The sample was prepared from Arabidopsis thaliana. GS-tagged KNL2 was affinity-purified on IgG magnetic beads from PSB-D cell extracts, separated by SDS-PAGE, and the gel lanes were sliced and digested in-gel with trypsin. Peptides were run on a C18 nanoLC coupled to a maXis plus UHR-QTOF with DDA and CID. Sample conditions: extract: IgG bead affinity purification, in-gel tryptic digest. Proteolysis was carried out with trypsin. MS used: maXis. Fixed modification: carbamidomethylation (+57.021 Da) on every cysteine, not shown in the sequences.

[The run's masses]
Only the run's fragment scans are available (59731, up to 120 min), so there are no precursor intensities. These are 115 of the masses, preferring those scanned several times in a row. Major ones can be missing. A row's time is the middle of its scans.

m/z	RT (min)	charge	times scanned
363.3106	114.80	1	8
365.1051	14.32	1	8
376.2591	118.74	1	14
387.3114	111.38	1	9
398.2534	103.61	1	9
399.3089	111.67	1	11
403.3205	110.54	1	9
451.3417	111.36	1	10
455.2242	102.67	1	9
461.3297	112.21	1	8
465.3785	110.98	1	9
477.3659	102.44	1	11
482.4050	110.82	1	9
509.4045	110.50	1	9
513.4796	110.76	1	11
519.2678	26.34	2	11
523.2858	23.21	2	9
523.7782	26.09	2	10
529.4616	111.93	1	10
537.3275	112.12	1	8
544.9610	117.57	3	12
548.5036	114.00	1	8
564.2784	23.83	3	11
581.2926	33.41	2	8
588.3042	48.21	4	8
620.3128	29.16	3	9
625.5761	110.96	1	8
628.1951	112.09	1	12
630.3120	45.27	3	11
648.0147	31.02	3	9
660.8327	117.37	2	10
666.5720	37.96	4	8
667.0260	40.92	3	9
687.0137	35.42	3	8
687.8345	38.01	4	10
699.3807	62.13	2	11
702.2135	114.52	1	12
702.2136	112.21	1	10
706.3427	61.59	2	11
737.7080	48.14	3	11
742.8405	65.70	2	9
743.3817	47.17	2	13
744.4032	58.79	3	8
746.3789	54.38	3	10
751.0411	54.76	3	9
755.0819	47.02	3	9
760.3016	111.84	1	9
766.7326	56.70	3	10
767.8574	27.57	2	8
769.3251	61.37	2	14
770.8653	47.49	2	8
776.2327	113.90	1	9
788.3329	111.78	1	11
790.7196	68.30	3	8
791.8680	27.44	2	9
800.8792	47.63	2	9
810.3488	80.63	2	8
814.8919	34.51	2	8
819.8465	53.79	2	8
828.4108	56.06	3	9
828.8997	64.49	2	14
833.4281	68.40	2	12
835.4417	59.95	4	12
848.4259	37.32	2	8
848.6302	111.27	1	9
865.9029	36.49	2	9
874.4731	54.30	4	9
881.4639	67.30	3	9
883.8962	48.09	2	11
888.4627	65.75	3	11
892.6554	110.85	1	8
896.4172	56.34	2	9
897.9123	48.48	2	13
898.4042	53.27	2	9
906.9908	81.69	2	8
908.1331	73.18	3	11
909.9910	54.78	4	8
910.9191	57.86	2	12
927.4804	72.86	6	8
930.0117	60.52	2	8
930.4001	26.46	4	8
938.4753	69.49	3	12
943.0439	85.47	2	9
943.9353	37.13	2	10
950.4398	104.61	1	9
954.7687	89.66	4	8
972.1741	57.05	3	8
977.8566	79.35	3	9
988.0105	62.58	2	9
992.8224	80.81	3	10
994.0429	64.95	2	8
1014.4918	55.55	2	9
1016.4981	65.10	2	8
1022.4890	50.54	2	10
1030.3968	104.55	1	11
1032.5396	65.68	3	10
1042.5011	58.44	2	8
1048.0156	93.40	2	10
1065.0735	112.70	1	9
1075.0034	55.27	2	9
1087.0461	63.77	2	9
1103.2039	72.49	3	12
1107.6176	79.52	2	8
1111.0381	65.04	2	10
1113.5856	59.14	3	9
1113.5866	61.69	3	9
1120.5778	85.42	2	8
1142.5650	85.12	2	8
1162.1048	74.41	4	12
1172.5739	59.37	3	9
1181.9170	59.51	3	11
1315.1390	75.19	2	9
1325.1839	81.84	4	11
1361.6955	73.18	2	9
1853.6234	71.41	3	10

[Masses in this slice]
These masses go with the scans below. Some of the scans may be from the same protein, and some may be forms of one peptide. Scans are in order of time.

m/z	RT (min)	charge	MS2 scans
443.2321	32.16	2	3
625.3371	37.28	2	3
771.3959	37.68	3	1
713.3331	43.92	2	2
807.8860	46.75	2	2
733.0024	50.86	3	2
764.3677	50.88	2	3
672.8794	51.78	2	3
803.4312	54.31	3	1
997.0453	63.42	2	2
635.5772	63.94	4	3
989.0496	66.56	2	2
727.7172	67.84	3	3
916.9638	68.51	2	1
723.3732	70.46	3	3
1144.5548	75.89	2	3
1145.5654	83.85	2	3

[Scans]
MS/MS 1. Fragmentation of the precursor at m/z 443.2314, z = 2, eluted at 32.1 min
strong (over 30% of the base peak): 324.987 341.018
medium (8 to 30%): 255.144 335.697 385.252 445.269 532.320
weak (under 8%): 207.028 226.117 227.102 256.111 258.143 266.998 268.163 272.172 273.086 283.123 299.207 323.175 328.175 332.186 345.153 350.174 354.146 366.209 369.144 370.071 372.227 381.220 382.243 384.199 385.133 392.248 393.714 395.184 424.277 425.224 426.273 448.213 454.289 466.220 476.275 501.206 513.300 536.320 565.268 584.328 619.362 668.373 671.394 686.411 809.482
Putative peptide: SEHFLPR - tentative, 45%; alternatively other - tentative, 55%
From: Double-strand break repair protein MRE11 (MRE11, Q9XGM2), if the peptide is right
Assignments: 272.172 is y2 | 385.252 is y3 | 532.320 is y4 | 501.206 is b4 | 255.144 is y2-NH3

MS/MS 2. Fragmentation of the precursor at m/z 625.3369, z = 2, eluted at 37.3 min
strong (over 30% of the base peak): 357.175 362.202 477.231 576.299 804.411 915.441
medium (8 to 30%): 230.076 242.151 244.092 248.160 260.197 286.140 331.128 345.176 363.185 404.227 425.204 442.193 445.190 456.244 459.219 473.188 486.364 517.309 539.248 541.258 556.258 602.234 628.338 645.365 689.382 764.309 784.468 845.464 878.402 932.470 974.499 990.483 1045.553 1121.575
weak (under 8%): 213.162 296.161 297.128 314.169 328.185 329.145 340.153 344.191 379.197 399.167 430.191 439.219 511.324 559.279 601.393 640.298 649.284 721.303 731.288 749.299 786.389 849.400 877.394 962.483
Putative peptide: KFEEDDLILK - fairly confident, 90%
From: Double-strand break repair protein MRE11 (MRE11, Q9XGM2)
Assignments: 260.197 is y2 | 486.364 is y4 | 601.393 is y5 | 845.464 is y7 | 974.499 is y8 | 1121.575 is y9 | 649.284 is b5 | 764.309 is b6 | 877.394 is b7 | 990.483 is b8 | 430.191 is b7-H2O(2+) | 849.400 is a7 | 962.483 is a8

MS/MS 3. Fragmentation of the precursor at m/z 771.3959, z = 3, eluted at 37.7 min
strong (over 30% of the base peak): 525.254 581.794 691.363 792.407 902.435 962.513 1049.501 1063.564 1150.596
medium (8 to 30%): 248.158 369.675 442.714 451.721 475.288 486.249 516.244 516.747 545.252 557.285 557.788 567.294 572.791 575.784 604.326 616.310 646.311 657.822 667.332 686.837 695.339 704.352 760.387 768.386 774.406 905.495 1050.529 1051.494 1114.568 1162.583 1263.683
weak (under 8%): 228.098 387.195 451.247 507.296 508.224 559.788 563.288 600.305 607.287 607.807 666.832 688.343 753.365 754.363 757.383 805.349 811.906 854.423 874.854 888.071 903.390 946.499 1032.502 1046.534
Putative peptide: STRPTGSSQFLSTGLTSENLTK - confident, 99%
From: Double-strand break repair protein MRE11 (MRE11, Q9XGM2)
Assignments: 248.158 is y2 | 475.288 is y4 | 604.326 is y5 | 691.363 is y6 | 792.407 is y7 | 905.495 is y8 | 962.513 is y9 | 1063.564 is y10 | 1150.596 is y11 | 1263.683 is y12 | 600.305 is b6 | 902.435 is b9 | 451.721 is b9(2+) | 1049.501 is b10 | 525.254 is b10(2+) | 1162.583 is b11 | 581.794 is b11(2+) | 704.352 is b14(2+) | 774.406 is y7-H2O | 1046.534 is y10-NH3 | 567.294 is y11-NH3(2+) | 442.714 is b9-H2O(2+) | 516.244 is b10-H2O(2+) | 516.747 is b10-NH3(2+) | 572.791 is b11-H2O(2+) | 616.310 is b12-H2O(2+) | 666.832 is b13-H2O(2+) | 667.332 is b13-NH3(2+) | 695.339 is b14-H2O(2+)

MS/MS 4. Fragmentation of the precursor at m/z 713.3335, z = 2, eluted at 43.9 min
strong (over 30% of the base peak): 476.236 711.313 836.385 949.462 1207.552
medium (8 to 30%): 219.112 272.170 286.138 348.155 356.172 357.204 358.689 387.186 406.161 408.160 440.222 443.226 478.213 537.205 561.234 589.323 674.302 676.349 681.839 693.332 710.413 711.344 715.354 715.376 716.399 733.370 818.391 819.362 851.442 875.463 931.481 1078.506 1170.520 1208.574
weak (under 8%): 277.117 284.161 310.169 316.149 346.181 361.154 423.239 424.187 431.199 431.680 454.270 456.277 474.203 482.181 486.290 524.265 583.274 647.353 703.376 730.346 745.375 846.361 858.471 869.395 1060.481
Putative peptide: AFEEICSIAEEK - confident, 99%
From: Double-strand break repair protein MRE11 (MRE11, Q9XGM2)
Assignments: 476.236 is y4 | 589.323 is y5 | 676.349 is y6 | 836.385 is y7 | 949.462 is y8 | 1078.506 is y9 | 1207.552 is y10 | 219.112 is b2 | 348.155 is b3 | 387.186 is y3-H2O | 819.362 is y7-NH3 | 1060.481 is y9-H2O | 361.154 is int(ICS) | 406.161 is int(FEE)

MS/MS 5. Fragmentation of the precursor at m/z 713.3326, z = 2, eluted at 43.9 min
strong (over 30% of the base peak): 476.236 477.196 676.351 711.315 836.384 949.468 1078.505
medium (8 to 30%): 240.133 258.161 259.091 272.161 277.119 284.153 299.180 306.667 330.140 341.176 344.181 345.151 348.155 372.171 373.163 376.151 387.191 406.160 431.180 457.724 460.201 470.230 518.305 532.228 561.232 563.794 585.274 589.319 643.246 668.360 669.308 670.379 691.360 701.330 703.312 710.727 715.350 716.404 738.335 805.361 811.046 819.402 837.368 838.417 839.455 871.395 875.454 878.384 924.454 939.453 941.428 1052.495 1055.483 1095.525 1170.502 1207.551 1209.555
Same precursor as scan 4 and at about the same time. The peaks in common include that scan's b3, y4, y5, y6, y7, y8, y9 and y10.
Putative peptide: AFEEICSIAEEK - confident, 99%
From: Double-strand break repair protein MRE11 (MRE11, Q9XGM2)
Assignments: 476.236 is y4 | 589.319 is y5 | 676.351 is y6 | 836.384 is y7 | 949.468 is y8 | 1078.505 is y9 | 1207.551 is y10 | 348.155 is b3 | 477.196 is b4 | 387.191 is y3-H2O | 669.308 is y11-NH3(2+) | 330.140 is b3-H2O | 272.161 is int(SIA) | 406.160 is int(FEE)

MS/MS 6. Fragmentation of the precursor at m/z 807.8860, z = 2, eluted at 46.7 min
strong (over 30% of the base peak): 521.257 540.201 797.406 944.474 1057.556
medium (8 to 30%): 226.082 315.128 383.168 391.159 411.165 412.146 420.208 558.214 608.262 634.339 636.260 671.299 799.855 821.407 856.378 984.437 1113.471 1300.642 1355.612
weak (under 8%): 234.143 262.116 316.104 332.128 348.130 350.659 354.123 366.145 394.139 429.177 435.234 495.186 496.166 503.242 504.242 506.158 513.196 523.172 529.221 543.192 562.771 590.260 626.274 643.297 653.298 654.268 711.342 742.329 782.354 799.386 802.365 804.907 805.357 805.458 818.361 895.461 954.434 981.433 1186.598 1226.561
Putative peptide: EGQNEIFYITGESK - confident, 99%
From: Heat shock protein 90-4 (HSP90-4, O03986)
Assignments: 234.143 is y2 | 420.208 is y4 | 521.257 is y5 | 634.339 is y6 | 797.406 is y7 | 944.474 is y8 | 1057.556 is y9 | 1186.598 is y10 | 1300.642 is y11 | 315.128 is b3 | 429.177 is b4 | 558.214 is b5 | 671.299 is b6 | 818.361 is b7 | 981.433 is b8 | 503.242 is y5-H2O | 411.165 is b4-H2O | 412.146 is b4-NH3 | 540.201 is b5-H2O | 653.298 is b6-H2O | 654.268 is b6-NH3
Another precursor seems to contribute: NFEIEQNCFPYR (2+), giving 262.116 is b2 | 391.159 is b3 | 435.234 is y3 | 504.242 is b4 | 742.329 is y5 | 856.378 is y6 | 984.437 is y7 | 1113.471 is y8 | 1226.561 is y9 | 1355.612 is y10

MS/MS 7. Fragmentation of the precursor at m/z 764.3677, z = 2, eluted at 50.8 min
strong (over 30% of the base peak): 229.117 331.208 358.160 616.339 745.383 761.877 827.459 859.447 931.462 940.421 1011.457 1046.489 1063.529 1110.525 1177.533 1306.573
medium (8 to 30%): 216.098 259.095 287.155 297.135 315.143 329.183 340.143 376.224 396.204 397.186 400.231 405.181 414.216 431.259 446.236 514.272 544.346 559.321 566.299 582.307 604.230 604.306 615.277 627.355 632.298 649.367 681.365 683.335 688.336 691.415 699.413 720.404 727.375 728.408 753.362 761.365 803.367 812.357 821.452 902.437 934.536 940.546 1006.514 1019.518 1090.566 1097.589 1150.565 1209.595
Putative peptide: VDYSGFMTINPQR - confident, 99%
From: Double-strand break repair protein MRE11 (MRE11, Q9XGM2)
Assignments: 400.231 is y3 | 514.272 is y4 | 627.355 is y5 | 728.408 is y6 | 859.447 is y7 | 1006.514 is y8 | 1063.529 is y9 | 1150.565 is y10

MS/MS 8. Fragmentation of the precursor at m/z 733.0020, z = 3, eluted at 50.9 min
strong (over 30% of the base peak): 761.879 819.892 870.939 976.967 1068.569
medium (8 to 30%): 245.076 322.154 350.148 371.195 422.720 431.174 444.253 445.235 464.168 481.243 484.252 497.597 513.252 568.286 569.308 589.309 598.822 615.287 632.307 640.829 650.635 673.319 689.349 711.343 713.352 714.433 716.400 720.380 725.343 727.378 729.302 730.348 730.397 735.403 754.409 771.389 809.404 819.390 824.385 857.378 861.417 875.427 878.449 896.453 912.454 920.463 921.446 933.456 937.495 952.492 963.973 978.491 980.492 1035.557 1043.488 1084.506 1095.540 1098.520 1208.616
Putative peptide: DESDIDPNDQNSILEHLDK - fairly confident, 90%
From: Double-strand break repair protein MRE11 (MRE11, Q9XGM2)
Assignments: 754.409 is y6 | 1068.569 is y9 | 598.822 is y10(2+) | 713.352 is y12(2+) | 761.879 is y13(2+) | 819.390 is y14(2+) | 933.456 is y16(2+) | 976.967 is y17(2+) | 245.076 is b2 | 937.495 is y8-NH3 | 819.892 is y14(2+)+i

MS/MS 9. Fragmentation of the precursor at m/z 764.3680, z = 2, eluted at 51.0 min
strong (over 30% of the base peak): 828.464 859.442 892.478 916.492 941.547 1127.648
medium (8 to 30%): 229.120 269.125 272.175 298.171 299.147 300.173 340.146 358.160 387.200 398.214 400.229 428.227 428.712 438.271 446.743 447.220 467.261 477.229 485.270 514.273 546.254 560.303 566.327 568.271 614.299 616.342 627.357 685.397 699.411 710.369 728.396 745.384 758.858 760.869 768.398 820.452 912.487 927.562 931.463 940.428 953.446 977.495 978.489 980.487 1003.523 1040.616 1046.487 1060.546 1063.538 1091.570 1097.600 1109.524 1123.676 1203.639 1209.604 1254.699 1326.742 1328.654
The same precursor as scan 7 and at about the same time. Shared peaks include that scan's y3, y4, y5, y6, y7 and y9.
Putative peptide: VDYSGFMTINPQR - fairly confident, 90%
From: Double-strand break repair protein MRE11 (MRE11, Q9XGM2)
Assignments: 400.229 is y3 | 514.273 is y4 | 627.357 is y5 | 728.396 is y6 | 859.442 is y7 | 1063.538 is y9

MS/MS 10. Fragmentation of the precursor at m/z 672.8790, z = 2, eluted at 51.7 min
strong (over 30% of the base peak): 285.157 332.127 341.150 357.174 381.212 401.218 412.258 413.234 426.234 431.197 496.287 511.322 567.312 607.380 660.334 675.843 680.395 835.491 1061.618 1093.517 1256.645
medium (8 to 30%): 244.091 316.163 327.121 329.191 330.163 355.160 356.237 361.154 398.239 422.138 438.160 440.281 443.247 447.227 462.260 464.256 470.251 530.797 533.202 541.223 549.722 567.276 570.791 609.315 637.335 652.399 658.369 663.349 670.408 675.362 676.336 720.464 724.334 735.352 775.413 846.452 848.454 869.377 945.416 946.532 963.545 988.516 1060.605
Putative peptide: VANPQDILIFSK - fairly confident, 90%
From: Double-strand break repair protein MRE11 (MRE11, Q9XGM2)
Assignments: 381.212 is y3 | 607.380 is y5 | 720.464 is y6 | 835.491 is y7 | 963.545 is y8 | 1060.605 is y9 | 530.797 is y9(2+) | 285.157 is b3 | 946.532 is b9-H2O

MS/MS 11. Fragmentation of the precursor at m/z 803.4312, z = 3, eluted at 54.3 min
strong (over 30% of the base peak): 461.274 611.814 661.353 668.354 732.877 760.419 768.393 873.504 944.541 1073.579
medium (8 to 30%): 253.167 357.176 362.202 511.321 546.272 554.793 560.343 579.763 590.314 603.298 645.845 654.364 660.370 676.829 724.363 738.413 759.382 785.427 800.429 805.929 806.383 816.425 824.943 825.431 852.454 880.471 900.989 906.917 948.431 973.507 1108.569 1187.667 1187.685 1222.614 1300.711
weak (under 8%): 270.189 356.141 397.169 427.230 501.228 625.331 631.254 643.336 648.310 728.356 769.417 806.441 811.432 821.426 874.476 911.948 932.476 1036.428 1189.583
Putative peptide: LRPEELNQQNIEALVAESNLK - confident, 99%
From: Double-strand break repair protein MRE11 (MRE11, Q9XGM2)
Assignments: 461.274 is y4 | 590.314 is y5 | 661.353 is y6 | 760.419 is y7 | 873.504 is y8 | 944.541 is y9 | 1073.579 is y10 | 1300.711 is y12 | 270.189 is b2 | 625.331 is b5 | 738.413 is b6 | 852.454 is b7 | 1108.569 is b9 | 554.793 is b9(2+) | 1222.614 is b10 | 611.814 is b10(2+) | 668.354 is b11(2+) | 732.877 is b12(2+) | 768.393 is b13(2+) | 824.943 is b14(2+) | 874.476 is b15(2+) | 643.336 is y6-H2O | 253.167 is b2-NH3 | 546.272 is b9-NH3(2+) | 603.298 is b10-NH3(2+) | 724.363 is b12-NH3(2+) | 759.382 is b13-H2O(2+) | 816.425 is b14-NH3(2+) | 900.989 is b16-H2O(2+) | 357.176 is int(ELN)

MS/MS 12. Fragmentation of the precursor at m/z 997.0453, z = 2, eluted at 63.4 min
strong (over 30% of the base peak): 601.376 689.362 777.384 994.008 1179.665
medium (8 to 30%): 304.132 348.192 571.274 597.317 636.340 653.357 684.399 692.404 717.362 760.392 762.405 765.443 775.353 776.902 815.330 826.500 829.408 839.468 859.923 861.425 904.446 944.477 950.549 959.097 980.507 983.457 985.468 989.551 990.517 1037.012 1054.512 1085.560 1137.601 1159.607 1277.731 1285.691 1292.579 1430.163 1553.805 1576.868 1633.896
Putative peptide: M[+15.9949]VLGGSGVGQITLYPILMK - tentative, 60%; alternatively other - tentative, 40%
From: Double-strand break repair protein MRE11 (MRE11, Q9XGM2), if the peptide is right
Assignments: 601.376 is y5 | 1576.868 is y15 | 1633.896 is y16 | 717.362 is b8 | 653.357 is b8-CH4SO | 689.362 is a8

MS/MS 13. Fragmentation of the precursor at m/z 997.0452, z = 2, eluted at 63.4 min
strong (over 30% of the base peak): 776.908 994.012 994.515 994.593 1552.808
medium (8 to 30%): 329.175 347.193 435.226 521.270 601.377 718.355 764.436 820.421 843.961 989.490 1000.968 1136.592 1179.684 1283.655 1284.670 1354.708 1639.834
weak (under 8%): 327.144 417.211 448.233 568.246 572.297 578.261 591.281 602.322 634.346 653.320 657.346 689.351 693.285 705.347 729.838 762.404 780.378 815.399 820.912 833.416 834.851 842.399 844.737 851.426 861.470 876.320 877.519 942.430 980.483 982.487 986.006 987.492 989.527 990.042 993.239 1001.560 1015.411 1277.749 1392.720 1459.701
Putative peptide: M[+15.9949]VLGGSGVGQITLYPILMK - tentative, 60%; alternatively other - tentative, 40%
From: Double-strand break repair protein MRE11 (MRE11, Q9XGM2), if the peptide is right
Assignments: 601.377 is y5 | 764.436 is y6 | 877.519 is y7 | 417.211 is b4 | 1392.720 is b14

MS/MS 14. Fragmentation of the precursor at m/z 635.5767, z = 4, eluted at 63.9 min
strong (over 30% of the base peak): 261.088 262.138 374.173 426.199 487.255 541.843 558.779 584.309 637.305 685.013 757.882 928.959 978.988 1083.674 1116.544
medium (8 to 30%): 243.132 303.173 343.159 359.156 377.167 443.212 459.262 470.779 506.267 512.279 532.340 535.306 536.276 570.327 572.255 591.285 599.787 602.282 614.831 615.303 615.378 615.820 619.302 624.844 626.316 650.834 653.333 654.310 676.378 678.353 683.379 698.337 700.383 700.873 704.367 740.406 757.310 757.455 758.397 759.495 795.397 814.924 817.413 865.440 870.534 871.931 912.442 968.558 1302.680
Putative peptide: MEILPVNDLDVALHNFVNKDDK - confident, 99%
From: Double-strand break repair protein MRE11 (MRE11, Q9XGM2)
Assignments: 262.138 is y2 | 377.167 is y3 | 619.302 is y5 | 865.440 is y7 | 1116.544 is y9 | 558.779 is y9(2+) | 650.834 is y11(2+) | 757.882 is y13(2+) | 871.931 is y15(2+) | 928.959 is y16(2+) | 685.013 is y18(3+) | 261.088 is b2 | 374.173 is b3 | 487.255 is b4 | 584.309 is b5 | 683.379 is b6 | 912.442 is b8 | 359.156 is y3-H2O | 602.282 is y5-NH3 | 459.262 is a4 | 243.132 is int(EI) | 343.159 is int(NDL) | 426.199 is int(PVND) | 443.212 is int(DLDV) | 654.310 is int(PVNDLD)

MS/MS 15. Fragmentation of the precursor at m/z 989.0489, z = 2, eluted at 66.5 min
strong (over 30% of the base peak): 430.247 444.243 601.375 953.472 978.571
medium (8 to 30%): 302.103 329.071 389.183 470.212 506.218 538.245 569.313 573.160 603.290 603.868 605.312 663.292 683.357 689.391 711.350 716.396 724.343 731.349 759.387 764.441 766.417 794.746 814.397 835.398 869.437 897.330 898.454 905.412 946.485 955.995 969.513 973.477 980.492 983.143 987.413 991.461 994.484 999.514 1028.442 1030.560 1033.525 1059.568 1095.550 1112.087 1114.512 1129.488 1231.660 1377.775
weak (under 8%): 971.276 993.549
Putative peptide: MVLGGSGVGQITLYPILMK - tentative, 60%; alternatively other - tentative, 40%
From: Double-strand break repair protein MRE11 (MRE11, Q9XGM2), if the peptide is right
Assignments: 601.375 is y5 | 764.441 is y6 | 978.571 is y8 | 999.514 is b11 | 683.357 is b8-H2O

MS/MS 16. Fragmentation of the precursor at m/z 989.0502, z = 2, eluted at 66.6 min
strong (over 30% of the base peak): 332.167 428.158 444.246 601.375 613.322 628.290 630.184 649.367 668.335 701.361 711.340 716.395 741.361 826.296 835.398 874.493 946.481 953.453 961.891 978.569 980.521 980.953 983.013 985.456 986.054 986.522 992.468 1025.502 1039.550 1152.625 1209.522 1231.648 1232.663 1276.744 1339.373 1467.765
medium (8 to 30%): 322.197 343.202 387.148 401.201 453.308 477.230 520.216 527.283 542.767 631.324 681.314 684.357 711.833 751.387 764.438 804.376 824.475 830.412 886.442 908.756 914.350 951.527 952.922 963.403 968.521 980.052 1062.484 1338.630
Putative peptide: MVLGGSGVGQITLYPILMK - fairly confident, 90%
From: Double-strand break repair protein MRE11 (MRE11, Q9XGM2)
Assignments: 601.375 is y5 | 764.438 is y6 | 978.569 is y8 | 1276.744 is y11 | 701.361 is b8 | 886.442 is b10 | 980.052 is precursor-H2O(2+)

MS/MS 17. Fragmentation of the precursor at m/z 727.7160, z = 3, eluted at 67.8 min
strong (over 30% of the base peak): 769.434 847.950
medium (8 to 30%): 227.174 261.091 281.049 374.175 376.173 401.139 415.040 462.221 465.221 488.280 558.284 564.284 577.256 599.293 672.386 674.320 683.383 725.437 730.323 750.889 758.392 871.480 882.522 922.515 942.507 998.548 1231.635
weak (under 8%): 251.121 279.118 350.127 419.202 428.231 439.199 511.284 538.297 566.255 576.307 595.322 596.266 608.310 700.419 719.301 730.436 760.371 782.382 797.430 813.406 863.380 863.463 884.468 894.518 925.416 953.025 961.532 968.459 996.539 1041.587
Against scan 14, the neutral mass is about 358.15 Da lighter. Recurring here: that scan's b2, b3 and b6. Moved by the same mass: that scan's y9 to 758.392 (y6 here).
Putative peptide: MEILPVNDLDVALHNFVNK - confident, 99%
From: Double-strand break repair protein MRE11 (MRE11, Q9XGM2)
Assignments: 758.392 is y6 | 871.480 is y7 | 942.507 is y8 | 1041.587 is y9 | 847.950 is y15(2+) | 261.091 is b2 | 374.175 is b3 | 683.383 is b6 | 797.430 is b7 | 769.434 is a7

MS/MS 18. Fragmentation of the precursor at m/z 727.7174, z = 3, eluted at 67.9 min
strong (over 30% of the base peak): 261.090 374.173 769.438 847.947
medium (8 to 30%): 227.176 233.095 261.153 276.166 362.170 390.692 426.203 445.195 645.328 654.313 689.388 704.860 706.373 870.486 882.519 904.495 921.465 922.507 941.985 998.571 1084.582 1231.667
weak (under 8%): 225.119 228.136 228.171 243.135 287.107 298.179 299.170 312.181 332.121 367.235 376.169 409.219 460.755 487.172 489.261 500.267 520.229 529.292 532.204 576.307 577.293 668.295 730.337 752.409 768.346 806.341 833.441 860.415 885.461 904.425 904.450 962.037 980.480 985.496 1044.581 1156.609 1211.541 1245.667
Same precursor as scan 17 and at about the same time. Recurring here: scan 17's b2, b3 and y15(2+).
Putative peptide: MEILPVNDLDVALHNFVNK - fairly confident, 90%
From: Double-strand break repair protein MRE11 (MRE11, Q9XGM2)
Assignments: 261.153 is y2 | 1156.609 is y10 | 847.947 is y15(2+) | 904.495 is y16(2+) | 261.090 is b2 | 374.173 is b3 | 233.095 is a2 | 654.313 is int(PVNDLD)

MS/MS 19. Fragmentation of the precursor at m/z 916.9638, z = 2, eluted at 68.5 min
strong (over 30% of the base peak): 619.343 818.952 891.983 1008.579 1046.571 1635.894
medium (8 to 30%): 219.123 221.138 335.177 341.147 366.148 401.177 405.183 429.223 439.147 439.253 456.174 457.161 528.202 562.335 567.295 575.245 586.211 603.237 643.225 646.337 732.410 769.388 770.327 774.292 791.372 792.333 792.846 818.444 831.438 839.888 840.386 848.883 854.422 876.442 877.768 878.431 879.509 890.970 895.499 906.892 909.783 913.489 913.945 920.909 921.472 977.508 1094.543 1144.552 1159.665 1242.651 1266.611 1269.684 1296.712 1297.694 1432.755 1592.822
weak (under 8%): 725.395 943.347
Putative peptide: NQGTYNFLYLPIDFK - fairly confident, 90%
From: Protein MEI2-like 5 (ML5, Q8VWF5)
Assignments: 619.343 is y5 | 895.499 is y7 | 1008.579 is y8 | 1269.684 is y10 | 1432.755 is y11 | 401.177 is b4 | 439.253 is y7-H2O(2+)

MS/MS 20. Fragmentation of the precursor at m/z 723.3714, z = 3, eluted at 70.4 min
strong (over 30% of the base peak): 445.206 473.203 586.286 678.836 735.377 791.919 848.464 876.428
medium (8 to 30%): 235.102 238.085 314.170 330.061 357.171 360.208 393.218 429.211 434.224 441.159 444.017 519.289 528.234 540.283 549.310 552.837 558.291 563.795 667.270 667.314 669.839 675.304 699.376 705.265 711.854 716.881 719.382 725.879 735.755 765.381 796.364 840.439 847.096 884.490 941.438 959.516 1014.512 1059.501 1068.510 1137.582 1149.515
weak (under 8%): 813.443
Putative peptide: [-17.0265]-QVDFLLLGGDLFHENKPSR - fairly confident, 90%
From: Double-strand break repair protein MRE11 (MRE11, Q9XGM2)
Assignments: 434.224 is y7(2+) | 1014.512 is y8 | 678.836 is y12(2+) | 735.377 is y13(2+) | 791.919 is y14(2+) | 848.464 is y15(2+) | 473.203 is b4 | 586.286 is b5 | 699.376 is b6 | 1137.582 is b11-NH3 | 445.206 is a4 | 558.291 is a5

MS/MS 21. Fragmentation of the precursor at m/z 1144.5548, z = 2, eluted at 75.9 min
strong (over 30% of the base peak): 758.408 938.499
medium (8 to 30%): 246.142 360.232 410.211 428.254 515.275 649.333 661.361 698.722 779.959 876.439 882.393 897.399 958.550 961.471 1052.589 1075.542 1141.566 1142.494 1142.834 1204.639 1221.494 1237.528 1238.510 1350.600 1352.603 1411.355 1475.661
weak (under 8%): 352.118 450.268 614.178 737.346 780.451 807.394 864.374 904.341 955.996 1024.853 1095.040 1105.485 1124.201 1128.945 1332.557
Putative peptide: VFIMDNCEDIIPDYLGFVK - fairly confident, 90%
From: Heat shock protein 90-4 (HSP90-4, O03986)
Assignments: 450.268 is y4 | 938.499 is y8 | 1095.040 is y18(2+) | 360.232 is b3 | 1237.528 is b10 | 1350.600 is b11

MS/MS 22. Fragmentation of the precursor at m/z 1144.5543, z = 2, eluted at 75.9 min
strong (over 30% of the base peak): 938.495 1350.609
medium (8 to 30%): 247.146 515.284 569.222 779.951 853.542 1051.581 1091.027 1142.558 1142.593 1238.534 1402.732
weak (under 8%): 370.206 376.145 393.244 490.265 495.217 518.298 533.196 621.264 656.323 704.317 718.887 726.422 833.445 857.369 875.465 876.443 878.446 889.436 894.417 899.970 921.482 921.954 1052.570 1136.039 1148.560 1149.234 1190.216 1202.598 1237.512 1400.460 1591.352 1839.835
The same precursor as scan 21 and at about the same time. The peaks in common include scan 21's b10, b11 and y8.
Putative peptide: VFIMDNCEDIIPDYLGFVK - fairly confident, 90%
From: Heat shock protein 90-4 (HSP90-4, O03986)
Assignments: 393.244 is y3 | 726.422 is y6 | 938.495 is y8 | 1051.581 is y9 | 247.146 is b2 | 1237.512 is b10 | 1350.609 is b11 | 921.482 is y8-NH3 | 1136.039 is precursor-NH3(2+)

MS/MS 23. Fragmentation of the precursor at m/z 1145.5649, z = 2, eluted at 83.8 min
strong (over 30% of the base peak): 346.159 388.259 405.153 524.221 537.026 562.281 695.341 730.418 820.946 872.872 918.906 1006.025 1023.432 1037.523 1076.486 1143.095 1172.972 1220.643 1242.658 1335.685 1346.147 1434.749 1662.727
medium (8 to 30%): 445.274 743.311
Putative peptide: GYEVLYMVDAIDEYAIGQLK - fairly confident, 90%
From: Heat shock protein 90-4 (HSP90-4, O03986)
Assignments: 388.259 is y3 | 445.274 is y4 | 1220.643 is y11 | 1335.685 is y12 | 1434.749 is y13 | 562.281 is b5

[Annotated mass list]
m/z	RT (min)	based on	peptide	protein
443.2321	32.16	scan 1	SEHFLPR (only a guess)	MRE11, if the peptide is right
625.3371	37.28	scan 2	KFEEDDLILK	MRE11
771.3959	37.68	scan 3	STRPTGSSQFLSTGLTSENLTK	MRE11
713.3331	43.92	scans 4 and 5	AFEEICSIAEEK	MRE11
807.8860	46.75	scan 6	EGQNEIFYITGESK	HSP90-4
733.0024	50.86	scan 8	DESDIDPNDQNSILEHLDK	MRE11
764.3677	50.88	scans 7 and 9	VDYSGFMTINPQR	MRE11
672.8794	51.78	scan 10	VANPQDILIFSK	MRE11
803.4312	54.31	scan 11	LRPEELNQQNIEALVAESNLK	MRE11
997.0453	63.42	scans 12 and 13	M[+15.9949]VLGGSGVGQITLYPILMK (uncertain)	MRE11, if the peptide is right
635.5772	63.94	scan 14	MEILPVNDLDVALHNFVNKDDK	MRE11
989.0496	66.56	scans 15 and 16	MVLGGSGVGQITLYPILMK	MRE11
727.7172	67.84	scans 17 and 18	MEILPVNDLDVALHNFVNK	MRE11
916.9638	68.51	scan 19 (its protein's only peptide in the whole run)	NQGTYNFLYLPIDFK	ML5 (rests on one peptide)
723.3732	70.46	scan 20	[-17.0265]-QVDFLLLGGDLFHENKPSR	MRE11
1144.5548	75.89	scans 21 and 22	VFIMDNCEDIIPDYLGFVK	HSP90-4
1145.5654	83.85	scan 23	GYEVLYMVDAIDEYAIGQLK	HSP90-4

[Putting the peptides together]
- Scans 2, 3, 4, 5, 7, 8, 9, 10, 11, 14, 16, 17, 18 and 20: 11 peptides of Double-strand break repair protein MRE11 (MRE11, Q9XGM2). These scans cover residues 36-66, 152-170, 321-339, 367-379, 388-399, 416-458, 484-493 and 506-527 of its 720 residues. Scans 1, 12, 13 and 15 may belong here too.
- Scans 6, 21, 22 and 23: 3 peptides of Heat shock protein 90-4 (HSP90-4, O03986). These scans cover residues 339-357, 457-470 and 486-505 of its 699 residues.